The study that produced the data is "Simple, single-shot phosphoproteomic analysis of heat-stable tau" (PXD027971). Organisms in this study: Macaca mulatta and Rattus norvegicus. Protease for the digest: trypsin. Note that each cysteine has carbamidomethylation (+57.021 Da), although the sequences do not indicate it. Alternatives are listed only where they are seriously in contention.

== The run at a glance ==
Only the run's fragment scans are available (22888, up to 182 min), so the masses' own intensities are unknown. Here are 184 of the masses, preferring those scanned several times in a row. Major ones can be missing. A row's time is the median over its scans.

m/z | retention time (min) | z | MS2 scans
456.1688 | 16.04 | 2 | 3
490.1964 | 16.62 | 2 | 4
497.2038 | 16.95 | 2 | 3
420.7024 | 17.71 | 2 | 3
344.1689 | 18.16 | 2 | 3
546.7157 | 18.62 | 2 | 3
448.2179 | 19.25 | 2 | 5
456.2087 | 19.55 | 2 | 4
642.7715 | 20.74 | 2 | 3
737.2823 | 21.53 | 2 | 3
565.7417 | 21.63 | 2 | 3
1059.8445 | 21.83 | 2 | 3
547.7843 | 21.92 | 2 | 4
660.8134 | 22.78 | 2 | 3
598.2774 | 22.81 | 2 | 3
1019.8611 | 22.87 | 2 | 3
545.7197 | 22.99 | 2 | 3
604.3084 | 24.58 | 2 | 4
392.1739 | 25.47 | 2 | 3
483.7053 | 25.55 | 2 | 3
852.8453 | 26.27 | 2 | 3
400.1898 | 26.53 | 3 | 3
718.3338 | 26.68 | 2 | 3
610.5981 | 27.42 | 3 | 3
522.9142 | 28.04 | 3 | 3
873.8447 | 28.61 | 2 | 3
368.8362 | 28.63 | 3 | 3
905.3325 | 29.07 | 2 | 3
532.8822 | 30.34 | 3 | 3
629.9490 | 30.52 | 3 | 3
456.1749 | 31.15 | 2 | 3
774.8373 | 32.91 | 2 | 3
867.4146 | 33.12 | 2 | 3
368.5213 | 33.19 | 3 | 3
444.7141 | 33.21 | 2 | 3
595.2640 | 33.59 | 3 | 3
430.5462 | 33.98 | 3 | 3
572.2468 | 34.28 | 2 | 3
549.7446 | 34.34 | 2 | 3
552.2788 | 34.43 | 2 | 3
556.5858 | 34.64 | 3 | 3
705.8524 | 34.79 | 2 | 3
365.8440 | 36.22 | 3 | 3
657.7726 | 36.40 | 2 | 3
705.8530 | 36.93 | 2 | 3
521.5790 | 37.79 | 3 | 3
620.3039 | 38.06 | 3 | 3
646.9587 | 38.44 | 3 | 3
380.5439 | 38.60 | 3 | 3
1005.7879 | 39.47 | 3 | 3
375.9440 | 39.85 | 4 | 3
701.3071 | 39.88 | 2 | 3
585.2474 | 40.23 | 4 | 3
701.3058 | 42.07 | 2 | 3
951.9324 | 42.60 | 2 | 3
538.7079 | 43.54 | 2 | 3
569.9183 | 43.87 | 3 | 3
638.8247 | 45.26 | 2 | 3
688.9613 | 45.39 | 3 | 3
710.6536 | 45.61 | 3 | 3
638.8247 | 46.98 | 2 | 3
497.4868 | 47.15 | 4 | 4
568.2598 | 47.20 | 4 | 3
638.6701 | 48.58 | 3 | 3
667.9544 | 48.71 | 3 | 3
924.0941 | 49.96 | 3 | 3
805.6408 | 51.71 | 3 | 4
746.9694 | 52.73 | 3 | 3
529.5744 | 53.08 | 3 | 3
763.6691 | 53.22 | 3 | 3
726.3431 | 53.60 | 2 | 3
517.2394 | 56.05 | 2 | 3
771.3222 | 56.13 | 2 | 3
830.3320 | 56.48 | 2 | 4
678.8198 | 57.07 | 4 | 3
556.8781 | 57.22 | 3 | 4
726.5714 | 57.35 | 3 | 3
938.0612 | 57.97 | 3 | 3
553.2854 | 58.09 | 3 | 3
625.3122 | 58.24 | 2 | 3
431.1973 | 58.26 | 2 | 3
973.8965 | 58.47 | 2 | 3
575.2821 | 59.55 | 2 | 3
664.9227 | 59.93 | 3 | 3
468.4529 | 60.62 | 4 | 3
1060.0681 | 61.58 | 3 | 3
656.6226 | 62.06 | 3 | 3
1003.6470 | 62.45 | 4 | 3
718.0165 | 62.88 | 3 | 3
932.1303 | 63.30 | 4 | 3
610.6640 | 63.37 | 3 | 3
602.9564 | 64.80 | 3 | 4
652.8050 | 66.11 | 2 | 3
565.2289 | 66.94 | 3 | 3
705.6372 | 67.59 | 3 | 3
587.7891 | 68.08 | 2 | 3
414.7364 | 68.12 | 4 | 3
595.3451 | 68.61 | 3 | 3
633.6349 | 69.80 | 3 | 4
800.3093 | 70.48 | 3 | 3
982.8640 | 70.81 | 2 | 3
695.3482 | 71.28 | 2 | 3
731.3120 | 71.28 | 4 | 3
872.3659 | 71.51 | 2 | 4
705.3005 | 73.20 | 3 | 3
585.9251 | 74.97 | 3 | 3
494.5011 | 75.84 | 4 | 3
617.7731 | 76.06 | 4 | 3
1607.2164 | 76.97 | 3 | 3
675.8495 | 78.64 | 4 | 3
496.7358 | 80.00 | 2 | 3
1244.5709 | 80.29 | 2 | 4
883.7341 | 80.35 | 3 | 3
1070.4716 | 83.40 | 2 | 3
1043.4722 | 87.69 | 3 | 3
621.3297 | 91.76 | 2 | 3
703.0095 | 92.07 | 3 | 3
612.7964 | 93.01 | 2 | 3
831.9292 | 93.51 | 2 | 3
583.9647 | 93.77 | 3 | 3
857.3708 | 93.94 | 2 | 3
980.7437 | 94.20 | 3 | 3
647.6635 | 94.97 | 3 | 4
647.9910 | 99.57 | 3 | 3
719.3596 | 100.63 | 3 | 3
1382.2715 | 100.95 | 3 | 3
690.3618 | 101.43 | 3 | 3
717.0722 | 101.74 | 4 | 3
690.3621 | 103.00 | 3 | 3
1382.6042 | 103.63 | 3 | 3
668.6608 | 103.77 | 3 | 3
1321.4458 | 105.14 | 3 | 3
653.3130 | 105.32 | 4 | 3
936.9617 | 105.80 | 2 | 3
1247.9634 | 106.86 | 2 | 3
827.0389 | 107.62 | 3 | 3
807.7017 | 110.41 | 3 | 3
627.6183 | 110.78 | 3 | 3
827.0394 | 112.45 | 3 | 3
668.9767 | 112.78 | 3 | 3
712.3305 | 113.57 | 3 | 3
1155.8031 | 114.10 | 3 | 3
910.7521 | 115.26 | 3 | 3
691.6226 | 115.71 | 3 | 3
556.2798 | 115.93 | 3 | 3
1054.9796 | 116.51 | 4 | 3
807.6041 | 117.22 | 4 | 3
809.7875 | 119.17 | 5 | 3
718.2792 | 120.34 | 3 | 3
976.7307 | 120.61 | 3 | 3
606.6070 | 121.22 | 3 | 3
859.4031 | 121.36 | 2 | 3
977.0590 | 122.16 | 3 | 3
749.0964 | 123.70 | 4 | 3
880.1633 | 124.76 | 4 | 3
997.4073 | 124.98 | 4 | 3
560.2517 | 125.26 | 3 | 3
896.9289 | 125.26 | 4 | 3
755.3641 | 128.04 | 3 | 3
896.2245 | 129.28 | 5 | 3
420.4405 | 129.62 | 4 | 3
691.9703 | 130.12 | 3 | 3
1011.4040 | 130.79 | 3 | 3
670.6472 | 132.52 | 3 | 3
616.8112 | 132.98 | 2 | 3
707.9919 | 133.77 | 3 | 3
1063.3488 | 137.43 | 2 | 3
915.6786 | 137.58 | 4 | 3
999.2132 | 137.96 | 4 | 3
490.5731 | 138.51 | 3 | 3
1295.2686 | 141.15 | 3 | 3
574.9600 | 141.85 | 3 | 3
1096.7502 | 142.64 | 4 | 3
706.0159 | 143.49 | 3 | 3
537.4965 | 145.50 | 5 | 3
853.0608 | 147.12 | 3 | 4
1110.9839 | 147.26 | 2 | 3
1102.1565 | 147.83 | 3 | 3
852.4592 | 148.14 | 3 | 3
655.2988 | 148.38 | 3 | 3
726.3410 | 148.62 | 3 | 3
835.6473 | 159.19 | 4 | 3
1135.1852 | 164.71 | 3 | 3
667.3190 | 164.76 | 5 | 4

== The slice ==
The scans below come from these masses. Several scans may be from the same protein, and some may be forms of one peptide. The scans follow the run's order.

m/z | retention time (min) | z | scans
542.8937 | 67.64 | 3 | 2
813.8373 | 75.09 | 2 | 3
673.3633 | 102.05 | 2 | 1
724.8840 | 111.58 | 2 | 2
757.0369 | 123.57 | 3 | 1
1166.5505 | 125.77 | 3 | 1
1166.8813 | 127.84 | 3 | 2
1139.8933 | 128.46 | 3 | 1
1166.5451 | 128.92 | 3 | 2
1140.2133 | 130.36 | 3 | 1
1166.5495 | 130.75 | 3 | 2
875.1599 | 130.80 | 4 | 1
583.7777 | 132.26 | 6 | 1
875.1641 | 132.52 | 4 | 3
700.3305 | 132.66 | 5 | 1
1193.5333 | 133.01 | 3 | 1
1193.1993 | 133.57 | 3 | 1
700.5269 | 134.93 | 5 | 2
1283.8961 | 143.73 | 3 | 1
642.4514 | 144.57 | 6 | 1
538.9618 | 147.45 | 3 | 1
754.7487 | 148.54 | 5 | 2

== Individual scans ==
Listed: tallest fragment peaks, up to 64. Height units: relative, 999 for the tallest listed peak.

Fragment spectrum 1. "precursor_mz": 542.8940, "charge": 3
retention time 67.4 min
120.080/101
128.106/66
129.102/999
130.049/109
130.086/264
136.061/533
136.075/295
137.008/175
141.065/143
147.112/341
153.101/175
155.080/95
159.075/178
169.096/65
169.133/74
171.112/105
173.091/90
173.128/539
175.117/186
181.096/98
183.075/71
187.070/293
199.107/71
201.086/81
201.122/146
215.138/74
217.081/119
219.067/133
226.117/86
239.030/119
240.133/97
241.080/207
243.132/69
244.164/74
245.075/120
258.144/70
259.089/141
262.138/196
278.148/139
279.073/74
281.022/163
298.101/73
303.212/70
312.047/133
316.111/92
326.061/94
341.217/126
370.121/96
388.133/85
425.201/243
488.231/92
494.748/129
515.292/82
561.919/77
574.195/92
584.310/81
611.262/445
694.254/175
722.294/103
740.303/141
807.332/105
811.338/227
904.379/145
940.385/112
Fragment matches: {"147.112": "y1 +K", "262.138": "y2 +D", "425.201": "y3 +Y", "611.262": "y5 +GE", "740.303": "y6 +E", "811.338": "y7 +A", "940.385": "y8 +E", "187.070": "b2 +GE", "316.111": "b3 +E", "574.195": "b5 +EE", "129.102": "y1-18", "130.086": "y1-17", "722.294": "y6-18", "298.101": "b3-18", "159.075": "a2", "370.121": "EEE-18 internal", "388.133": "EEE internal", "136.075": "Y immonium"}
Leading candidate: GEEEEIEAEGEYDK - 0.99

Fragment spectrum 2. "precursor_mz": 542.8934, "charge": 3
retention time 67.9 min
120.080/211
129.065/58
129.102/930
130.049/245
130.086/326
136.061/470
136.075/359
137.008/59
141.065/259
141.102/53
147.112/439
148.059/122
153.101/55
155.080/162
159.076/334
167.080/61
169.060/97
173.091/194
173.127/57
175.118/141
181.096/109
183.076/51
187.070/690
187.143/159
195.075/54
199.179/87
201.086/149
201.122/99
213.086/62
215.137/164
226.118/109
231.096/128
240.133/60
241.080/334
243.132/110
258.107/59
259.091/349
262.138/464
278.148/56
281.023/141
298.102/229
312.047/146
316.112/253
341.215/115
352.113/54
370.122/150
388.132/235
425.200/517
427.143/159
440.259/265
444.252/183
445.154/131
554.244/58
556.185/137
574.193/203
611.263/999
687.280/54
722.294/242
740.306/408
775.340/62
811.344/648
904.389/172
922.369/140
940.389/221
The same precursor as scan 1. Shared peaks include scan 1's b5, y1, y2, y3, y5, y6, y7 and y8.
Fragment matches: {"147.112": "y1 +K", "262.138": "y2 +D", "425.200": "y3 +Y", "554.244": "y4 +E", "611.263": "y5 +G", "740.306": "y6 +E", "811.344": "y7 +A", "940.389": "y8 +E", "187.070": "b2 +GE", "316.112": "b3 +E", "445.154": "b4 +E", "574.193": "b5 +E", "687.280": "b6 +I", "129.102": "y1-18", "130.086": "y1-17", "722.294": "y6-18", "922.369": "y8-18", "169.060": "b2-18", "298.102": "b3-18", "427.143": "b4-18", "556.185": "b5-18", "159.076": "a2", "173.091": "EA-28 internal", "183.076": "EA-18 internal", "201.086": "EA internal", "215.137": "EI-28 internal", "231.096": "EE-28 internal", "241.080": "EE-18 internal", "243.132": "EI internal", "258.107": "AEG internal", "259.091": "EE internal", "370.122": "EEE-18 internal", "388.132": "EEE internal", "136.075": "Y immonium"}
Leading candidate: GEEEEIEAEGEYDK - 0.99

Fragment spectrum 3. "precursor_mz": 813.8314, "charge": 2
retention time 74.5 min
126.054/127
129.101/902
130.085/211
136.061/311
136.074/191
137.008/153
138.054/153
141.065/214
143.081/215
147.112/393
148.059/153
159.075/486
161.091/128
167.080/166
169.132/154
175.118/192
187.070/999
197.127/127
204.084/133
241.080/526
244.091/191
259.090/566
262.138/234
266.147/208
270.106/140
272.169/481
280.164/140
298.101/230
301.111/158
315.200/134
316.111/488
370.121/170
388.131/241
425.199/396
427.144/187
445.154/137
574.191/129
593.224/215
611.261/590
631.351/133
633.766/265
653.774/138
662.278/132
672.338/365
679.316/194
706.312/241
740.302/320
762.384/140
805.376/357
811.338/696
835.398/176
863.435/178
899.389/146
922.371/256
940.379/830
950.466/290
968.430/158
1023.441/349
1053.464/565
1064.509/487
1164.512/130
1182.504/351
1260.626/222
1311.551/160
Same neutral mass as scan 2, in a different charge state, but 7 min later. Recurring here: that scan's b5, y1, y2, y3, y5, y6, y7 and y8.
Fragment matches: {"147.112": "y1 +K", "262.138": "y2 +D", "425.199": "y3 +Y", "611.261": "y5 +GE", "740.302": "y6 +E", "811.338": "y7 +A", "940.379": "y8 +E", "1053.464": "y9 +I", "1182.504": "y10 +E", "1311.551": "y11 +E", "187.070": "b2 +GE", "316.111": "b3 +E", "445.154": "b4 +E", "574.191": "b5 +E", "129.101": "y1-18", "130.085": "y1-17", "922.371": "y8-18", "298.101": "b3-18", "427.144": "b4-18", "159.075": "a2", "241.080": "EE-18 internal", "259.090": "EE internal", "370.121": "EEE-18 internal", "388.131": "EEE internal", "136.074": "Y immonium"}
Leading candidate: GEEEEIEAEGEYDK - 0.90

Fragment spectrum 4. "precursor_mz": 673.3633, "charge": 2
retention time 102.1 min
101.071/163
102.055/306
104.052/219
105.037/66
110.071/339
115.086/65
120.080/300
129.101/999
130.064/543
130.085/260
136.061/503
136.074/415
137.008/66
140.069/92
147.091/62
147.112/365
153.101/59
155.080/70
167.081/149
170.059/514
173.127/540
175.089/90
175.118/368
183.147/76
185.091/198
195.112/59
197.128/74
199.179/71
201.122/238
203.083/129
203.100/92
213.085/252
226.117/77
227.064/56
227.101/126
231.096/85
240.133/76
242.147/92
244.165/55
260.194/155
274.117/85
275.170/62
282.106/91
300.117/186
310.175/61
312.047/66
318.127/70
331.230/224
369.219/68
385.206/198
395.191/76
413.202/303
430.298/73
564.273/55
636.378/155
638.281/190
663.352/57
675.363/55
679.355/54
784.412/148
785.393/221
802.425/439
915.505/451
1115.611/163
Fragment matches: {"147.112": "y1 +K", "260.194": "y2 +L", "331.230": "y3 +A", "430.298": "y4 +V", "802.425": "y7 +QDE", "915.505": "y8 +I", "1115.611": "y10 +SL", "231.096": "b2 +ET", "318.127": "b3 +S", "129.101": "y1-18", "130.085": "y1-17", "784.412": "y7-18", "785.393": "y7-17", "213.085": "b2-18", "300.117": "b3-18", "413.202": "b4-18", "102.055": "a1", "203.100": "a2", "101.071": "Q immonium"}
Leading candidate: ETSLIQDEVALK - 0.99

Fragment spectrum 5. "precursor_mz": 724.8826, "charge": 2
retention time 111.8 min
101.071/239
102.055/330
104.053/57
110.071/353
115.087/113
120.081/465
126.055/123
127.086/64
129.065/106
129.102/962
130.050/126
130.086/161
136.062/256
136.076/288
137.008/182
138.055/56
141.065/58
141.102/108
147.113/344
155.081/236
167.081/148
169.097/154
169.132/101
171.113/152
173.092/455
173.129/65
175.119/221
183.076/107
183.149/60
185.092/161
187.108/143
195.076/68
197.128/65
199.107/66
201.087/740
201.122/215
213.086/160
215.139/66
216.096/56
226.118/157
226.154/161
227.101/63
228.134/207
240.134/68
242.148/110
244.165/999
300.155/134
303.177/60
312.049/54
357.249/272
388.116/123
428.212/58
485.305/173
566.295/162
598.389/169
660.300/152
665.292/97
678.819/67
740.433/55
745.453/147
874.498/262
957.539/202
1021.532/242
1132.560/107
Fragment matches: {"147.113": "y1 +K", "244.165": "y2 +P", "357.249": "y3 +L", "485.305": "y4 +Q", "598.389": "y5 +I", "745.453": "y6 +F", "874.498": "y7 +E", "1021.532": "y8 +M[+15.9949]", "201.087": "b2 +AE", "300.155": "b3 +V", "428.212": "b4 +Q", "129.102": "y1-18", "130.086": "y1-17", "226.154": "y2-18", "957.539": "y8-64", "1132.560": "y9-17", "566.295": "y9-18^2+", "183.076": "b2-18", "173.092": "a2", "228.134": "VQ internal", "242.148": "IQ internal", "101.071": "Q immonium", "102.055": "E immonium", "104.053": "M immonium", "120.081": "F immonium"}
Leading candidate: AEVQM[+15.9949]EFIQLPK - 0.90

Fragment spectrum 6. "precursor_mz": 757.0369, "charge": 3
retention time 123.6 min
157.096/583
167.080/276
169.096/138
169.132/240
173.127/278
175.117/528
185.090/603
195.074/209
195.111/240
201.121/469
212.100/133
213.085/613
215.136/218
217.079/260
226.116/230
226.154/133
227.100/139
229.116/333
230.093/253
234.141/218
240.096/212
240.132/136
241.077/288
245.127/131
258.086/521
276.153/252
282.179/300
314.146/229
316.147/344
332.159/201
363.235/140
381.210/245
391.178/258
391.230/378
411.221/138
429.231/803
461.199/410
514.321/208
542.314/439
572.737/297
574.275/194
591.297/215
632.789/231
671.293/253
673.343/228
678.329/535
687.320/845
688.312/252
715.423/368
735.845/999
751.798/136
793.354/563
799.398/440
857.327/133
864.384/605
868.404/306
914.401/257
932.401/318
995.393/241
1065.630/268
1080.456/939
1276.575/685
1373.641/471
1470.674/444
Fragment matches: {"276.153": "y2 +EK", "391.178": "y3 +D", "591.297": "y5 +SI", "678.329": "y6 +S", "793.354": "y7 +D", "864.384": "y8 +A", "1080.456": "y10 +SE", "1276.575": "y12 +PV", "1373.641": "y13 +P", "687.320": "y13^2+", "1470.674": "y14 +P", "735.845": "y14^2+", "201.121": "b2 +LS", "429.231": "b4 +VE", "542.314": "b5 +I", "799.398": "b7 +PC", "574.275": "y5-17", "282.179": "b3-18", "411.221": "b4-18", "173.127": "a2", "514.321": "a5", "195.111": "PP internal", "217.079": "SE internal", "229.116": "VE internal", "230.093": "PC-28 internal", "258.086": "PC internal", "316.147": "SVE internal", "381.210": "PPVS internal", "391.230": "PPPV internal"}
Leading candidate: LSVEIPCPPPVSEADSSIDEK - 0.99

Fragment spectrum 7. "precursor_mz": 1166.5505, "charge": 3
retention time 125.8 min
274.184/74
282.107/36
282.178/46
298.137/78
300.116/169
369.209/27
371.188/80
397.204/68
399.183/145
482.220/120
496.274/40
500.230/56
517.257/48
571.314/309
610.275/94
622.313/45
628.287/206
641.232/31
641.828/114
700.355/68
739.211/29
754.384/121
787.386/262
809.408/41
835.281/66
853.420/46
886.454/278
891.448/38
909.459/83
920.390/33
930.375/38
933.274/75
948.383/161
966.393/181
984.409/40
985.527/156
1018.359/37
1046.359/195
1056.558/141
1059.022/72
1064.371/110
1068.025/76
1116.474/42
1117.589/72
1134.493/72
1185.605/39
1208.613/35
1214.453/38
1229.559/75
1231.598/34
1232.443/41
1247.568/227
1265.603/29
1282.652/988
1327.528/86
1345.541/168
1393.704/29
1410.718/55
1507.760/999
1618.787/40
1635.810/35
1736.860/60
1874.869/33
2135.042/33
Fragment matches: {"274.184": "y2 +VR", "571.314": "y5 +PAE", "700.355": "y6 +E", "787.386": "y7 +S", "886.454": "y8 +V", "985.527": "y9 +V", "1056.558": "y10 +A", "1185.605": "y11 +E", "1282.652": "y12 +P", "641.828": "y12^2+", "1410.718": "y13 +Q", "1507.760": "y14 +P", "754.384": "y14^2+", "1635.810": "y15 +Q", "1736.860": "y16 +T", "2135.042": "y20", "1068.025": "y20^2+", "1208.613": "y23^2+ +PAI", "1618.787": "y15-17", "809.408": "y15-18^2+", "909.459": "y17-18^2+", "1059.022": "y20-18^2+", "739.211": "b6-18", "984.409": "b9-98", "1064.371": "b9-18", "1345.541": "b12-18", "282.107": "PSD-18 internal", "282.178": "IPA internal", "298.137": "PEA internal", "300.116": "PSD internal", "369.209": "AIPS internal", "397.204": "DIPA internal", "399.183": "PSDV internal", "496.274": "PEAVV internal", "500.230": "PSDVT internal", "622.313": "PQPEAV internal", "628.287": "PSDVTQ internal"}
Leading candidate: EES[+79.9663]TETPDIPAIPSDVTQPQPEAVVSEPAEVR - 0.35; or EESTET[+79.9663]PDIPAIPSDVTQPQPEAVVSEPAEVR - 0.30; or EEST[+79.9663]ETPDIPAIPSDVTQPQPEAVVSEPAEVR - 0.20
Too few site-determining ions to place the modification firmly.

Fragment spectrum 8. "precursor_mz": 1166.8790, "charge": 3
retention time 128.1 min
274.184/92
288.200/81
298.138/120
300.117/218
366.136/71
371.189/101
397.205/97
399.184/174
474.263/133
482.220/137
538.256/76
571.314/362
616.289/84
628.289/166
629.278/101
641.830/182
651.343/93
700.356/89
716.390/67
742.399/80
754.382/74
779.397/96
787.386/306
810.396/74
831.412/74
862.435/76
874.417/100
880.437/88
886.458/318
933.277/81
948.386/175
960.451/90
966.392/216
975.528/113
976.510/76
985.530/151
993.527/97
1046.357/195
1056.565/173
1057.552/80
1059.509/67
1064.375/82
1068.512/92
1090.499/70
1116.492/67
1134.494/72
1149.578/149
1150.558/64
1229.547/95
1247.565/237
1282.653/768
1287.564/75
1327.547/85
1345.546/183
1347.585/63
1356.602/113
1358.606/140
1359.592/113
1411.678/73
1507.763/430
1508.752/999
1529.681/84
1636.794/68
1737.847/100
Fragment matches: {"274.184": "y2 +VR", "474.263": "y4 +AE", "571.314": "y5 +P", "700.356": "y6 +E", "787.386": "y7 +S", "886.458": "y8 +V", "985.530": "y9 +V", "1056.565": "y10 +A", "1282.653": "y12 +PE", "641.830": "y12^2+", "1507.763": "y14 +PQ", "754.382": "y14^2+", "1059.509": "y20-17^2+", "1064.375": "b9-18", "1345.546": "b12-18", "298.138": "PEA internal", "300.117": "PSD internal", "397.205": "DIPA internal", "399.184": "PSDV internal", "628.289": "PSDVTQ internal"}
Leading candidate: EESTET[+79.9663]PDIPAIPSDVTQPQPEAVVSEPAEVR via the M+1 peak - 0.40; or EES[+79.9663]TETPDIPAIPSDVTQPQPEAVVSEPAEVR via the M+1 peak - 0.30; or EEST[+79.9663]ETPDIPAIPSDVTQPQPEAVVSEPAEVR via the M+1 peak - 0.15
Too few site-determining ions to place the modification firmly.

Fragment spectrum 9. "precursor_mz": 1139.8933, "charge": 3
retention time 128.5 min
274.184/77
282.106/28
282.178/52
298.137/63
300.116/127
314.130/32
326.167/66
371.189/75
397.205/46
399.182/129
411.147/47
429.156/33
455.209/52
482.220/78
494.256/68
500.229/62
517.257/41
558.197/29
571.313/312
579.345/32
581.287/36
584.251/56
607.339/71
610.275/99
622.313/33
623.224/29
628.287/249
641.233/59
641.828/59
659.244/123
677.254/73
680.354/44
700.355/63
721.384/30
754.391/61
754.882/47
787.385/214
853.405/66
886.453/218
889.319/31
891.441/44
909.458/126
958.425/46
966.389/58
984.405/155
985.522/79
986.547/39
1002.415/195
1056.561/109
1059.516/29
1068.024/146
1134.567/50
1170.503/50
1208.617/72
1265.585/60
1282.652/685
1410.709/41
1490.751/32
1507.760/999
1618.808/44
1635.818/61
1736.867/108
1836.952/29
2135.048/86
Fragment matches: {"274.184": "y2 +VR", "571.313": "y5 +PAE", "700.355": "y6 +E", "787.385": "y7 +S", "886.453": "y8 +V", "985.522": "y9 +V", "1056.561": "y10 +A", "1282.652": "y12 +PE", "641.828": "y12^2+", "1410.709": "y13 +Q", "1507.760": "y14 +P", "1635.818": "y15 +Q", "1736.867": "y16 +T", "2135.048": "y20", "1068.024": "y20^2+", "1208.617": "y23^2+ +PAI", "677.254": "b6", "1002.415": "b9 +PDI", "1170.503": "b11 +PA", "909.458": "y17-18^2+", "1059.516": "y20-17^2+", "429.156": "b4-18", "558.197": "b5-18", "659.244": "b6-18", "984.405": "b9-18", "1265.585": "b12-18", "282.106": "PSD-18 internal", "282.178": "IPA internal", "298.137": "PEA internal", "300.116": "PSD internal", "314.130": "TPD internal", "326.167": "PDI internal", "397.205": "DIPA internal", "399.182": "PSDV internal", "494.256": "PDIPA internal", "500.229": "PSDVT internal", "581.287": "PAIPSD internal", "607.339": "PDIPAI internal", "622.313": "PQPEAV internal", "628.287": "PSDVTQ internal"}
Leading candidate: EESTETPDIPAIPSDVTQPQPEAVVSEPAEVR - 0.99

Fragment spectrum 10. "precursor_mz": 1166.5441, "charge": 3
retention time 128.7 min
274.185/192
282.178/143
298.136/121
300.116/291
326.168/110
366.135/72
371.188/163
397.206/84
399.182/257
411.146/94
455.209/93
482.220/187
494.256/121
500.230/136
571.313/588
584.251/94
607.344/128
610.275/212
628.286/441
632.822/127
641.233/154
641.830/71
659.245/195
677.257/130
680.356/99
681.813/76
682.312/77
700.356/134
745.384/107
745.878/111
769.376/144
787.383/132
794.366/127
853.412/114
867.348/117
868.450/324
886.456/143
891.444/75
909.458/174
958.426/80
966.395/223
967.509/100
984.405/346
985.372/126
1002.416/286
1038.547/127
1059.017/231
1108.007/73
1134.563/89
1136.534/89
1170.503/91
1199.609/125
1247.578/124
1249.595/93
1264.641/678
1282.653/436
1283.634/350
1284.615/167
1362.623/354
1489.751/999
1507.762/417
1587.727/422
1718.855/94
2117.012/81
Compared with scan 9, the neutral mass is about 79.95 Da heavier. Recurring here: that scan's b6, b9, b11, y2, y5 and y6. Moved by the same mass, divided by the ion's charge: scan 9's y7 to 867.348, y12 to 1362.623, y12^2+ to 681.813, y14 to 1587.727, y20^2+ to 1108.007.
Fragment matches: {"274.185": "y2 +VR", "571.313": "y5 +PAE", "700.356": "y6 +E", "867.348": "y7 +S[+79.9663]", "1362.623": "y12", "681.813": "y12^2+", "1587.727": "y14 +PQ", "794.366": "y14^2+", "1108.007": "y20^2+", "677.257": "b6", "1002.416": "b9 +PDI", "1170.503": "b11 +PA", "769.376": "y7-98", "868.450": "y8-98", "967.509": "y9-98", "1038.547": "y10-98", "1264.641": "y12-98", "632.822": "y12-98^2+", "1489.751": "y14-98", "745.384": "y14-98^2+", "1718.855": "y16-98", "909.458": "y17-98^2+", "2117.012": "y20-98", "1059.017": "y20-98^2+", "1199.609": "y23-98^2+", "659.245": "b6-18", "984.405": "b9-18", "282.178": "IPA internal", "298.136": "PEA internal", "300.116": "PSD internal", "326.168": "PDI internal", "397.206": "DIPA internal", "399.182": "PSDV internal", "494.256": "PDIPA internal", "500.230": "PSDVT internal", "628.286": "PSDVTQ internal", "682.312": "y12^2+ M+1"}
Leading candidate: EESTETPDIPAIPSDVTQPQPEAVVS[+79.9663]EPAEVR - 0.90

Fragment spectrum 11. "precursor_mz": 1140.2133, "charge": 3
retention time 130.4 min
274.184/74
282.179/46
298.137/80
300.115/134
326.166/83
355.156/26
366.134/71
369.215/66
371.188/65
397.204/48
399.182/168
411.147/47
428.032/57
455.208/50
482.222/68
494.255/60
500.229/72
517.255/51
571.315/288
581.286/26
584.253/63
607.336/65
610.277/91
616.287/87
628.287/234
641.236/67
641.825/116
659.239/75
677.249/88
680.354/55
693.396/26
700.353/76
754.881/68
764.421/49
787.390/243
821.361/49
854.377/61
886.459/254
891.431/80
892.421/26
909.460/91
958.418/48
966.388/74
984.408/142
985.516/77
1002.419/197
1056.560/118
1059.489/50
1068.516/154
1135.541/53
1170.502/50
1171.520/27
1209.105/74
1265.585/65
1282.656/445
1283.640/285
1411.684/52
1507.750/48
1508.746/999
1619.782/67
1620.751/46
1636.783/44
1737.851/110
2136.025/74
Compared with scan 9, the neutral mass is about 0.96 Da heavier. Recurring here: that scan's y5, y6, y7, y8, y9, y10, y12 and y12^2+. Moved by the same mass, divided by the ion's charge: that scan's y13 to 1411.684, y14 to 1508.746, y16 to 1737.851, y20 to 2136.025, y20^2+ to 1068.516.
Fragment matches: {"274.184": "y2 +VR", "571.315": "y5 +PAE", "700.353": "y6 +E", "787.390": "y7 +S", "886.459": "y8 +V", "985.516": "y9 +V", "1056.560": "y10 +A", "1282.656": "y12 +PE", "641.825": "y12^2+", "1411.684": "y13 +Q[+0.9840]", "1508.746": "y14 +P", "754.881": "y14^2+", "1737.851": "y16 +TQ", "2136.025": "y20", "1068.516": "y20^2+", "1209.105": "y23^2+ +PAI", "677.249": "b6", "1002.419": "b9 +PDI", "1170.502": "b11 +PA", "1619.782": "y15-17", "1636.783": "y31-17^2+", "659.239": "b6-18", "984.408": "b9-18", "1265.585": "b12-18", "282.179": "IPA internal", "298.137": "PEA internal", "300.115": "PSD internal", "326.166": "PDI internal", "355.156": "QPQ[+0.9840] internal", "397.204": "DIPA internal", "399.182": "PSDV internal", "494.255": "PDIPA internal", "500.229": "PSDVT internal", "581.286": "PAIPSD internal", "607.336": "PDIPAI internal", "628.287": "PSDVTQ internal"}
Leading candidate: EESTETPDIPAIPSDVTQPQ[+0.9840]PEAVVSEPAEVR - 0.90

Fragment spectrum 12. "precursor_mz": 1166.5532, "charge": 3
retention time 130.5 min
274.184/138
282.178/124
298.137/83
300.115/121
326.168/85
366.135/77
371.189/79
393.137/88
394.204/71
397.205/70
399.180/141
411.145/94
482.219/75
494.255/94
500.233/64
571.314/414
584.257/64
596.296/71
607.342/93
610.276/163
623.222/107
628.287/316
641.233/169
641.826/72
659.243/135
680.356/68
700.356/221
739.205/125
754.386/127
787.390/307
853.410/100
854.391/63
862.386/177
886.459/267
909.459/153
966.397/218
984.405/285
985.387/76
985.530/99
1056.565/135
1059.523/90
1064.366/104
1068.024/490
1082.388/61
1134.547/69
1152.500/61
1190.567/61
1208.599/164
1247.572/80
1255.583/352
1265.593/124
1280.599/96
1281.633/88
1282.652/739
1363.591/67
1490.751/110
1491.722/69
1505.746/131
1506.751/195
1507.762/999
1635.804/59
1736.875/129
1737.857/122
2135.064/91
Fragment matches: {"274.184": "y2 +VR", "571.314": "y5 +PAE", "700.356": "y6 +E", "787.390": "y7 +S", "394.204": "y7^2+", "886.459": "y8 +V", "985.530": "y9 +V", "1056.565": "y10 +A", "1282.652": "y12 +PE", "641.826": "y12^2+", "1507.762": "y14 +PQ", "754.386": "y14^2+", "1635.804": "y15 +Q", "1736.875": "y16 +T", "2135.064": "y20", "1068.024": "y20^2+", "1208.599": "y23^2+ +PAI", "1082.388": "b9", "1490.751": "y14-17", "909.459": "y17-18^2+", "1059.523": "y20-17^2+", "659.243": "b6-98", "739.205": "b6-18", "984.405": "b9-98", "1064.366": "b9-18", "1152.500": "b11-98", "1265.593": "b12-98", "282.178": "IPA internal", "298.137": "PEA internal", "300.115": "PSD internal", "326.168": "PDI internal", "397.205": "DIPA internal", "494.255": "PDIPA internal", "500.233": "PSDVT internal", "607.342": "PDIPAI internal", "628.287": "PSDVTQ internal"}
Leading candidate: EES[+79.9663]TETPDIPAIPSDVTQPQPEAVVSEPAEVR - 0.45; or EEST[+79.9663]ETPDIPAIPSDVTQPQPEAVVSEPAEVR - 0.25; or EESTET[+79.9663]PDIPAIPSDVTQPQPEAVVSEPAEVR - 0.20
Too few site-determining ions to place the modification firmly.

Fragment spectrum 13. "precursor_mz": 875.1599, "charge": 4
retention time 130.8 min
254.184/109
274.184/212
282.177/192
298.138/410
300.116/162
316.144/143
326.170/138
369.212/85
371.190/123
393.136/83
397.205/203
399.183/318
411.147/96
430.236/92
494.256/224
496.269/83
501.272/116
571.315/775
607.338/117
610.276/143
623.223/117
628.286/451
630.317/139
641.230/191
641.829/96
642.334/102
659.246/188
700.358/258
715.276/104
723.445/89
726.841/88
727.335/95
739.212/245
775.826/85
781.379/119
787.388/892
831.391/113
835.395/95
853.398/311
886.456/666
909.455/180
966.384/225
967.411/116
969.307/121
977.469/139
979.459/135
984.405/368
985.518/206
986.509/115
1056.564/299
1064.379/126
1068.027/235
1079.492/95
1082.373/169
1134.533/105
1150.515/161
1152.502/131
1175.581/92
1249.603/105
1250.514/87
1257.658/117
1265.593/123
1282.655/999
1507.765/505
Fragment matches: {"274.184": "y2 +VR", "571.315": "y5 +PAE", "700.358": "y6 +E", "787.388": "y7 +S", "886.456": "y8 +V", "985.518": "y9 +V", "1056.564": "y10 +A", "1282.655": "y12 +PE", "641.829": "y12^2+", "1507.765": "y14 +PQ", "1068.027": "y20^2+", "969.307": "b8", "659.246": "b6-98", "739.212": "b6-18", "984.405": "b9-98", "1064.379": "b9-18", "1152.502": "b11-98", "282.177": "IPA internal", "298.138": "PEA internal", "300.116": "PSD internal", "326.170": "PDI internal", "369.212": "AIPS internal", "397.205": "DIPA internal", "399.183": "PSDV internal", "494.256": "PDIPA internal", "496.269": "PEAVV internal", "607.338": "PDIPAI internal", "628.286": "PSDVTQ internal", "642.334": "y12^2+ M+1"}
Leading candidate: EES[+79.9663]TETPDIPAIPSDVTQPQPEAVVSEPAEVR - 0.40; or EESTET[+79.9663]PDIPAIPSDVTQPQPEAVVSEPAEVR - 0.30; or EEST[+79.9663]ETPDIPAIPSDVTQPQPEAVVSEPAEVR - 0.20
Too few site-determining ions to place the modification firmly.

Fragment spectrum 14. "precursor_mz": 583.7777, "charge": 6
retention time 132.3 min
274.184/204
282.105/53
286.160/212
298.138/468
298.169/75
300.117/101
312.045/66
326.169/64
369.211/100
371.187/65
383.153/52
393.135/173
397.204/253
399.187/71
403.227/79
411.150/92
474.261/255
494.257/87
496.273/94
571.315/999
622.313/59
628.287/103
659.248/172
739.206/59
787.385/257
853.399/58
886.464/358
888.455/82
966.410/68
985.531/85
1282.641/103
Fragment matches: {"274.184": "y2 +VR", "403.227": "y3 +E", "474.261": "y4 +A", "571.315": "y5 +P", "286.160": "y5^2+", "787.385": "y7 +SE", "886.464": "y8 +V", "985.531": "y9 +V", "1282.641": "y12 +PEA", "659.248": "b6-98", "739.206": "b6-18", "282.105": "PSD-18 internal", "298.138": "PEA internal", "300.117": "PSD internal", "326.169": "PDI internal", "369.211": "AIPS internal", "397.204": "DIPA internal", "494.257": "PDIPA internal", "496.273": "PEAVV internal", "622.313": "PQPEAV internal", "628.287": "PSDVTQ internal"}
Leading candidate: EESTET[+79.9663]PDIPAIPSDVTQPQPEAVVSEPAEVR - 0.35; or EES[+79.9663]TETPDIPAIPSDVTQPQPEAVVSEPAEVR - 0.30; or EEST[+79.9663]ETPDIPAIPSDVTQPQPEAVVSEPAEVR - 0.15
Too few site-determining ions to place the modification firmly.

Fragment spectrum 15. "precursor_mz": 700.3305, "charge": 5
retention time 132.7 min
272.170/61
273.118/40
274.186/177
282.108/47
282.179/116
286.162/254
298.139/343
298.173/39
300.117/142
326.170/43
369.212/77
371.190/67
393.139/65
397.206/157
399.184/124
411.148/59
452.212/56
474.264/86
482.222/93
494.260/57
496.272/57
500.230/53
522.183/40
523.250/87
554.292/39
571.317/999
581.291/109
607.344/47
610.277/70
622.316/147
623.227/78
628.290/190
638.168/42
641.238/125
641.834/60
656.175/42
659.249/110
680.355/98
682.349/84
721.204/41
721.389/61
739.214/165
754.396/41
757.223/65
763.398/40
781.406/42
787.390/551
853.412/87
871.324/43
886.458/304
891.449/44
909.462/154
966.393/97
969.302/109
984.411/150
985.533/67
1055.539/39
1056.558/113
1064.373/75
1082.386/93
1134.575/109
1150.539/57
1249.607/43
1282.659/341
Relative to scan 9, this peptide measures about 79.96 Da heavier. The peaks in common include that scan's y2, y5, y7, y8, y9, y10, y12 and y12^2+. Moved by the same mass: that scan's b6 to 757.223, b9 to 1082.386.
Fragment matches: {"274.186": "y2 +VR", "474.264": "y4 +AE", "571.317": "y5 +P", "286.162": "y5^2+", "787.390": "y7 +SE", "886.458": "y8 +V", "985.533": "y9 +V", "1056.558": "y10 +A", "1282.659": "y12 +PE", "641.834": "y12^2+", "656.175": "b5", "757.223": "b6 +T", "969.302": "b8 +PD", "1082.386": "b9 +I", "554.292": "y5-17", "682.349": "y6-18", "909.462": "y17-18^2+", "638.168": "b5-18", "659.249": "b6-98", "739.214": "b6-18", "871.324": "b8-98", "984.411": "b9-98", "1064.373": "b9-18", "282.108": "PSD-18 internal", "282.179": "IPA internal", "298.139": "PEA internal", "298.173": "IPS internal", "300.117": "PSD internal", "326.170": "PDI internal", "369.212": "AIPS internal", "397.206": "DIPA internal", "399.184": "PSDV internal", "452.212": "PQPE internal", "494.260": "PDIPA internal", "496.272": "PEAVV internal", "500.230": "PSDVT internal", "523.250": "PQPEA internal", "581.291": "PAIPSD internal", "607.344": "PDIPAI internal", "622.316": "PQPEAV internal", "628.290": "PSDVTQ internal"}
Leading candidate: EES[+79.9663]TETPDIPAIPSDVTQPQPEAVVSEPAEVR - 0.70; or EEST[+79.9663]ETPDIPAIPSDVTQPQPEAVVSEPAEVR - 0.15
Too few site-determining ions to place the modification firmly.

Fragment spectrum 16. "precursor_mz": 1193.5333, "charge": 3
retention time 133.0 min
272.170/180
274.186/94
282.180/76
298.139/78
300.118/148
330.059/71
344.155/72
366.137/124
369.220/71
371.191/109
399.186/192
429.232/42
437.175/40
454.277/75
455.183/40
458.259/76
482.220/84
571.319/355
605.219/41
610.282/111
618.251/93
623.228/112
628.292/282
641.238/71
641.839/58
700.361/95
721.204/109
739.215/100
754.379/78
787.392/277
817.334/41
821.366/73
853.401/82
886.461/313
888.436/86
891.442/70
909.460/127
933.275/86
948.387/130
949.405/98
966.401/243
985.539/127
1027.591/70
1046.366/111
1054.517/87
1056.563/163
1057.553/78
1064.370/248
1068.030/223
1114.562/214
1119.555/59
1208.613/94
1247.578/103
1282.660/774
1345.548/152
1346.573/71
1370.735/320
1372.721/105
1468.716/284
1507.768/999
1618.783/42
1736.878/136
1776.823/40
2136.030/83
Fragment matches: {"274.186": "y2 +VR", "571.319": "y5 +PAE", "700.361": "y6 +E", "787.392": "y7 +S", "886.461": "y8 +V", "985.539": "y9 +V", "1056.563": "y10 +A", "1282.660": "y12 +PE", "641.839": "y12^2+", "1507.768": "y14 +PQ", "1736.878": "y16 +TQ", "1068.030": "y20^2+", "1208.613": "y23^2+ +PAI", "739.215": "b6-98", "1064.370": "b9-98", "1345.548": "b12-98", "282.180": "IPA internal", "298.139": "PEA internal", "300.118": "PSD internal", "399.186": "PSDV internal", "628.292": "PSDVTQ internal"}
Leading candidate: EES[+79.9663]TET[+79.9663]PDIPAIPSDVTQPQPEAVVSEPAEVR via the M+1 peak - 0.50; or EEST[+79.9663]ET[+79.9663]PDIPAIPSDVTQPQPEAVVSEPAEVR via the M+1 peak - 0.25; or EES[+79.9663]T[+79.9663]ETPDIPAIPSDVTQPQPEAVVSEPAEVR via the M+1 peak - 0.10
Too few site-determining ions to place the modification firmly.

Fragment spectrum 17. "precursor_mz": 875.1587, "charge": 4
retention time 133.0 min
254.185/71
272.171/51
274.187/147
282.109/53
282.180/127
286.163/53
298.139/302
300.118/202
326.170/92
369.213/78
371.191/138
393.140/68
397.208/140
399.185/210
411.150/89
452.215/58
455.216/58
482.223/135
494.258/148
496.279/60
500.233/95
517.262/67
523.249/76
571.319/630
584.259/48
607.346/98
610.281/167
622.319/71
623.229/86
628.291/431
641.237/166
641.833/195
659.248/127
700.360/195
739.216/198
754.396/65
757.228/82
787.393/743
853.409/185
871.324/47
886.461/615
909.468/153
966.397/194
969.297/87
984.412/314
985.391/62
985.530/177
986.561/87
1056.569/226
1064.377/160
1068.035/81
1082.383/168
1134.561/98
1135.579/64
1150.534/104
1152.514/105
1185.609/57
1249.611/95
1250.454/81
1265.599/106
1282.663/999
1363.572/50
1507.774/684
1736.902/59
The same neutral mass as scan 10, at another charge, but 4 min later. A modification may sit on another residue here, which would move the fragments between the two sites. Recurring here: that scan's y2, y5 and y6.
Fragment matches: {"274.187": "y2 +VR", "571.319": "y5 +PAE", "286.163": "y5^2+", "700.360": "y6 +E", "787.393": "y7 +S", "886.461": "y8 +V", "985.530": "y9 +V", "1056.569": "y10 +A", "1185.609": "y11 +E", "1282.663": "y12 +P", "641.833": "y12^2+", "1507.774": "y14 +PQ", "754.396": "y14^2+", "1068.035": "y20^2+", "757.228": "b6", "1082.383": "b9 +PDI", "1363.572": "b12 +PAI", "909.468": "y17-18^2+", "659.248": "b6-98", "739.216": "b6-18", "871.324": "b8-98", "984.412": "b9-98", "1064.377": "b9-18", "1152.514": "b11-98", "1265.599": "b12-98", "282.109": "PSD-18 internal", "282.180": "IPA internal", "298.139": "PEA internal", "300.118": "PSD internal", "326.170": "PDI internal", "369.213": "AIPS internal", "397.208": "DIPA internal", "399.185": "PSDV internal", "452.215": "PQPE internal", "494.258": "PDIPA internal", "496.279": "PEAVV internal", "500.233": "PSDVT internal", "523.249": "PQPEA internal", "607.346": "PDIPAI internal", "622.319": "PQPEAV internal", "628.291": "PSDVTQ internal"}
Leading candidate: EES[+79.9663]TETPDIPAIPSDVTQPQPEAVVSEPAEVR - 0.50; or EEST[+79.9663]ETPDIPAIPSDVTQPQPEAVVSEPAEVR - 0.25; or EESTET[+79.9663]PDIPAIPSDVTQPQPEAVVSEPAEVR - 0.20
Too few site-determining ions to place the modification firmly.

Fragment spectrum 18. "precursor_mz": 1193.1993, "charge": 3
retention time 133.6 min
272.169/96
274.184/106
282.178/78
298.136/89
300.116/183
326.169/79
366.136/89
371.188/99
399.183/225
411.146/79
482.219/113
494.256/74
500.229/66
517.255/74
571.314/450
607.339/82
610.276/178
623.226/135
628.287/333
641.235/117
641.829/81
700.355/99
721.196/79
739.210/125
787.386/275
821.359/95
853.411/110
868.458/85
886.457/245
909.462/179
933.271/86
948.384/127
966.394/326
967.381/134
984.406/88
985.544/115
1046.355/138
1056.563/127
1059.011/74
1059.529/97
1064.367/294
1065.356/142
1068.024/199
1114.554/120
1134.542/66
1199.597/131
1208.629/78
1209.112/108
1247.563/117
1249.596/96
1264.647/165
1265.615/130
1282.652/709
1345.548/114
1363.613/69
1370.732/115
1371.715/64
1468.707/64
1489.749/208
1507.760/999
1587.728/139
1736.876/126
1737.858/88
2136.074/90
Fragment matches: {"274.184": "y2 +VR", "571.314": "y5 +PAE", "700.355": "y6 +E", "787.386": "y7 +S", "886.457": "y8 +V", "1056.563": "y10 +AV", "1282.652": "y12 +PE", "641.829": "y12^2+", "1507.760": "y14 +PQ", "1736.876": "y16 +TQ", "1264.647": "y12-18", "1265.615": "y12-17", "1489.749": "y14-18", "909.462": "y17-18^2+", "1059.011": "y20-98^2+", "1199.597": "y23-98^2+", "739.210": "b6-18", "984.406": "b9-98", "1064.367": "b9-18", "1345.548": "b12-18", "282.178": "IPA internal", "298.136": "PEA internal", "326.169": "PDI internal", "494.256": "PDIPA internal", "607.339": "PDIPAI internal"}
Leading candidate: EES[+79.9663]TETPDIPAIPS[+79.9663]DVTQPQPEAVVSEPAEVR - 0.20; or EES[+79.9663]TET[+79.9663]PDIPAIPSDVTQPQPEAVVSEPAEVR - 0.20; or EEST[+79.9663]ETPDIPAIPS[+79.9663]DVTQPQPEAVVSEPAEVR - 0.10; or EESTET[+79.9663]PDIPAIPS[+79.9663]DVTQPQPEAVVSEPAEVR - 0.10
Too few site-determining ions to place the modification firmly.

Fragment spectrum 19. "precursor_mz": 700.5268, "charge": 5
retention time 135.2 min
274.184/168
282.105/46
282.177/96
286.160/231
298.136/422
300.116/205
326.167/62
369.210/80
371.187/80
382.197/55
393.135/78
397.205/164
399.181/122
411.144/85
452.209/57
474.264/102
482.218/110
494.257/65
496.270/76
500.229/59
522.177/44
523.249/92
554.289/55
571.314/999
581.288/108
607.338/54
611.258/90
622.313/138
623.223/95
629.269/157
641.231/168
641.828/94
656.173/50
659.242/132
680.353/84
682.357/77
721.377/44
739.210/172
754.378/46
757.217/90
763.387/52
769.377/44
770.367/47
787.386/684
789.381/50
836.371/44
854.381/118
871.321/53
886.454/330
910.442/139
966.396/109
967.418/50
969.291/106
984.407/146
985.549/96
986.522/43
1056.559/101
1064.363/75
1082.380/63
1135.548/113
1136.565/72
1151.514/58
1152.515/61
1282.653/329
Fragment matches: {"274.184": "y2 +VR", "474.264": "y4 +AE", "571.314": "y5 +P", "286.160": "y5^2+", "787.386": "y7 +SE", "886.454": "y8 +V", "1056.559": "y10 +AV", "1282.653": "y12 +PE", "641.828": "y12^2+", "754.378": "y14^2+ +PQ", "656.173": "b5", "757.217": "b6 +T", "969.291": "b8 +PD", "1082.380": "b9 +I", "554.289": "y5-17", "769.377": "y7-18", "659.242": "b6-98", "739.210": "b6-18", "871.321": "b8-98", "984.407": "b9-98", "1064.363": "b9-18", "282.105": "PSD-18 internal", "282.177": "IPA internal", "298.136": "PEA internal", "300.116": "PSD internal", "326.167": "PDI internal", "369.210": "AIPS internal", "397.205": "DIPA internal", "399.181": "PSDV internal", "452.209": "PQPE internal", "494.257": "PDIPA internal", "496.270": "PEAVV internal", "500.229": "PSDVT internal", "523.249": "PQPEA internal", "581.288": "PAIPSD internal", "607.338": "PDIPAI internal", "622.313": "PQPEAV internal"}
Leading candidate: EES[+79.9663]TETPDIPAIPSDVTQPQPEAVVSEPAEVR via the M+1 peak - 0.50; or EEST[+79.9663]ETPDIPAIPSDVTQPQPEAVVSEPAEVR via the M+1 peak - 0.20; or EES[+79.9663]TETPDIPAIPSDVTQ[+0.9840]PQPEAVVSEPAEVR - 0.10; or EESTET[+79.9663]PDIPAIPSDVTQPQPEAVVSEPAEVR via the M+1 peak - 0.05

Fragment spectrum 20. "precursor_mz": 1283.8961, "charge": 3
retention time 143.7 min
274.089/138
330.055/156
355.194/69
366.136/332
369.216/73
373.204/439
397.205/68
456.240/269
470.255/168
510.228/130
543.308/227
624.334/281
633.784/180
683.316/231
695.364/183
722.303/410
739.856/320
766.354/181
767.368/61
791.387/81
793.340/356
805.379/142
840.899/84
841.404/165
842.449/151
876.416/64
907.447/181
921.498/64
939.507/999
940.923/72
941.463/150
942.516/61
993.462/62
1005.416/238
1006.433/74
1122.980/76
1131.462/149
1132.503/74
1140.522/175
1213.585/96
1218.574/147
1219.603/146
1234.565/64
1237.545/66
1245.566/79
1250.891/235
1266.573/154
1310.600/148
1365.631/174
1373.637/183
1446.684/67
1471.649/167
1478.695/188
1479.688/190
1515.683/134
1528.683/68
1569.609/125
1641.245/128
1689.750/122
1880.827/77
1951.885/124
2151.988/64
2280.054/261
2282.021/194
Fragment matches: {"373.204": "y3 +PEK", "722.303": "y6 +PAT[+79.9663]", "793.340": "y7 +A", "1005.416": "y9 +PD", "1569.609": "y14", "766.354": "b6", "1266.573": "b10", "633.784": "b10^2+", "1365.631": "b11 +V", "683.316": "b11^2+", "1478.695": "b12 +L", "739.856": "b12^2+", "805.379": "b13^2+ +M", "840.899": "b14^2+ +A", "876.416": "b15^2+ +A", "940.923": "b16^2+ +E", "1951.885": "b17 +A", "2280.054": "b20 +QAE", "1140.522": "b20^2+", "1310.600": "b23^2+ +PKD", "355.194": "y3-18", "456.240": "y4-98", "624.334": "y6-98", "695.364": "y7-98", "907.447": "y9-98", "1131.462": "y11-98", "1471.649": "y14-98", "1006.433": "b8-18", "1373.637": "b25-98^2+", "1689.750": "b31-98^2+", "1250.891": "precursor-98^3+", "841.404": "b14^2+ M+1", "1479.688": "b12 M+1"}
Leading candidate: RPYPHDEELEVLMAAEAQAEPKDGS[+79.9663]PDAPAT[+79.9663]PEK via the M+1 peak - 0.90

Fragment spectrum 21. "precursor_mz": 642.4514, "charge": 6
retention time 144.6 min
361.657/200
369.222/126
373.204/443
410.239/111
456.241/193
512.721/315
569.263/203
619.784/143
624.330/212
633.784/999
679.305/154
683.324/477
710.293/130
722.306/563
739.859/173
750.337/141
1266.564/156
Fragment matches: {"373.204": "y3 +PEK", "722.306": "y6 +PAT[+79.9663]", "361.657": "y6^2+", "512.721": "b8^2+", "569.263": "b9^2+ +L", "1266.564": "b10 +E", "633.784": "b10^2+", "683.324": "b11^2+ +V", "739.859": "b12^2+ +L", "456.241": "y4-98", "624.330": "y6-98"}
Leading candidate: RPYPHDEELEVLMAAEAQAEPKDGS[+79.9663]PDAPAT[+79.9663]PEK via the M+1 peak - 0.55

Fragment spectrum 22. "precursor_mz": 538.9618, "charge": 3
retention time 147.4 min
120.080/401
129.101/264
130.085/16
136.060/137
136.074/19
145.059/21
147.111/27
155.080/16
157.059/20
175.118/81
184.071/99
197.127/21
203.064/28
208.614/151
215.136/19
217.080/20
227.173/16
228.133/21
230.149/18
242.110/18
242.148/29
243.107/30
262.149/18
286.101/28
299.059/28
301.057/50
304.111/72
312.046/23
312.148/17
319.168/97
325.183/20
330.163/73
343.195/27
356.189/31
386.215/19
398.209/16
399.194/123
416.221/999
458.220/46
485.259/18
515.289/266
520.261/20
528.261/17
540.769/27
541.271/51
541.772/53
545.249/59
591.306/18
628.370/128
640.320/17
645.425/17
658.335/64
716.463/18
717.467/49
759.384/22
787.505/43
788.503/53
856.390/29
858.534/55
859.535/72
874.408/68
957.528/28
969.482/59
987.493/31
Fragment matches: {"175.118": "y1 +R", "262.149": "y2 +S", "319.168": "y3 +G", "416.221": "y4 +P", "208.614": "y4^2+", "515.289": "y5 +V", "628.370": "y6 +L", "957.528": "y9 +TDL", "203.064": "b2 +SD", "304.111": "b3 +T", "545.249": "b5 +LQ", "658.335": "b6 +I", "759.384": "b7 +T", "874.408": "b8 +D", "987.493": "b9 +L", "398.209": "y4-18", "399.194": "y4-17", "286.101": "b3-18", "640.320": "b6-18", "856.390": "b8-18", "969.482": "b9-18", "145.059": "GS internal", "155.080": "PG internal", "197.127": "VP internal", "215.136": "TL internal", "217.080": "DT internal", "227.173": "LL internal", "242.110": "PGS internal", "242.148": "LQ internal", "325.183": "TLQ-18 internal", "330.163": "DTL internal", "343.195": "TLQ internal", "458.220": "DTLQ internal"}
Leading candidate: SDTLQITDLLVPGSR - 0.99

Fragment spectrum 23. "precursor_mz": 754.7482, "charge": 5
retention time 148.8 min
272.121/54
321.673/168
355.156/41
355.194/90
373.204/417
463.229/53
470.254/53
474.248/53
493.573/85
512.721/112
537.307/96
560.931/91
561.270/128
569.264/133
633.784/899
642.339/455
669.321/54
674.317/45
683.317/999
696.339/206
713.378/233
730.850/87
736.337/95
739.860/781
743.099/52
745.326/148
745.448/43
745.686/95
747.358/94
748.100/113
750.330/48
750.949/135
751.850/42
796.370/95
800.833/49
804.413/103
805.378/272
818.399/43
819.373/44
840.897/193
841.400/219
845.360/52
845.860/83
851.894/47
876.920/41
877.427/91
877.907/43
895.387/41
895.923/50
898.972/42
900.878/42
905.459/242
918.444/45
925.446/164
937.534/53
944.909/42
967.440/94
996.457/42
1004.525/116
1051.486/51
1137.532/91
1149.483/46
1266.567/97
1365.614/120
Fragment matches: {"373.204": "y3 +PEK", "474.248": "y4 +T", "642.339": "y6 +PA", "321.673": "y6^2+", "713.378": "y7 +A", "925.446": "y9 +PD", "463.229": "y9^2+", "1149.483": "y11 +GS[+79.9663]", "745.326": "y14^2+ +PKD", "845.360": "y16^2+ +AE", "944.909": "y18^2+ +AQ", "895.387": "b7", "512.721": "b8^2+ +E", "1137.532": "b9 +L", "569.264": "b9^2+", "1266.567": "b10 +E", "633.784": "b10^2+", "1365.614": "b11 +V", "683.317": "b11^2+", "739.860": "b12^2+ +L", "493.573": "b12^3+", "805.378": "b13^2+ +M", "840.897": "b14^2+ +A", "560.931": "b14^3+", "355.194": "y3-18", "1051.486": "y11-98", "696.339": "y14-98^2+", "800.833": "y15-18^2+", "900.878": "y17-17^2+", "895.923": "y18-98^2+", "674.317": "b11-18^2+", "730.850": "b12-18^2+", "796.370": "b13-18^2+", "967.440": "b17-18^2+", "272.121": "AAE internal", "355.156": "DAPA internal", "561.270": "b14^3+ M+1", "841.400": "b14^2+ M+1", "845.860": "y16^2+ M+1"}
Leading candidate: RPYPHDEELEVLMAAEAQAEPKDGS[+79.9663]PDAPATPEK via the M+1 peak - 0.90

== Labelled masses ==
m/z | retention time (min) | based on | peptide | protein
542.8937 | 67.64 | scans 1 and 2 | GEEEEIEAEGEYDK | Map2
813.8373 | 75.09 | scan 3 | GEEEEIEAEGEYDK | Map2
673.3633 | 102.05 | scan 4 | ETSLIQDEVALK | Map2
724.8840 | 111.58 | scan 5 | AEVQM[+15.9949]EFIQLPK | Map2
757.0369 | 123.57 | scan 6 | LSVEIPCPPPVSEADSSIDEK | Map2
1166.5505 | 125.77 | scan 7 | EES[+79.9663]TETPDIPAIPSDVTQPQPEAVVSEPAEVR (site uncertain) | Map2
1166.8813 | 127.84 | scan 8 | EESTET[+79.9663]PDIPAIPSDVTQPQPEAVVSEPAEVR via the M+1 peak (site uncertain) | Map2
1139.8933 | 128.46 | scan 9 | EESTETPDIPAIPSDVTQPQPEAVVSEPAEVR | Map2
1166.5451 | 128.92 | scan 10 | EESTETPDIPAIPSDVTQPQPEAVVS[+79.9663]EPAEVR | Map2
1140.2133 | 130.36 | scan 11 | EESTETPDIPAIPSDVTQPQ[+0.9840]PEAVVSEPAEVR | Map2
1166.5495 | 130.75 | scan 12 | EES[+79.9663]TETPDIPAIPSDVTQPQPEAVVSEPAEVR (site uncertain) | Map2
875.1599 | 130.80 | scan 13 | EES[+79.9663]TETPDIPAIPSDVTQPQPEAVVSEPAEVR (site uncertain) | Map2
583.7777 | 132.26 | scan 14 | EESTET[+79.9663]PDIPAIPSDVTQPQPEAVVSEPAEVR (site uncertain) | Map2
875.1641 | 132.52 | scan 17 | EES[+79.9663]TETPDIPAIPSDVTQPQPEAVVSEPAEVR (site uncertain) | Map2
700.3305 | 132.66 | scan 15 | EES[+79.9663]TETPDIPAIPSDVTQPQPEAVVSEPAEVR (site uncertain) | Map2
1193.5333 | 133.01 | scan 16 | EES[+79.9663]TET[+79.9663]PDIPAIPSDVTQPQPEAVVSEPAEVR via the M+1 peak (site uncertain) | Map2
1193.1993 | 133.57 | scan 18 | EES[+79.9663]TETPDIPAIPS[+79.9663]DVTQPQPEAVVSEPAEVR (only a guess) | Map2, if the peptide is right
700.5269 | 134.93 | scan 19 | EES[+79.9663]TETPDIPAIPSDVTQPQPEAVVSEPAEVR via the M+1 peak (modification uncertain) | Map2
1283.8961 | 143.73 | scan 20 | RPYPHDEELEVLMAAEAQAEPKDGS[+79.9663]PDAPAT[+79.9663]PEK via the M+1 peak | Map2
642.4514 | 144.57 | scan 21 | RPYPHDEELEVLMAAEAQAEPKDGS[+79.9663]PDAPAT[+79.9663]PEK via the M+1 peak (uncertain) | Map2, if the peptide is right
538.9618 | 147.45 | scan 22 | SDTLQITDLLVPGSR | Map2
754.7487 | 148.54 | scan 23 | RPYPHDEELEVLMAAEAQAEPKDGS[+79.9663]PDAPATPEK via the M+1 peak | Map2

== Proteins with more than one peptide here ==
- Scans 1, 2, 3, 4, 5, 6, 7, 8, 9, 10, 11, 12, 13, 14, 15, 16, 17, 19, 20, 22 and 23: 7 peptides of Microtubule-associated protein 2 (Map2, P15146, Rattus norvegicus). These scans cover residues 1164-1254, 1259-1273 and 1329-1362 of its 1861 residues. Scans 18 and 21 may belong here too.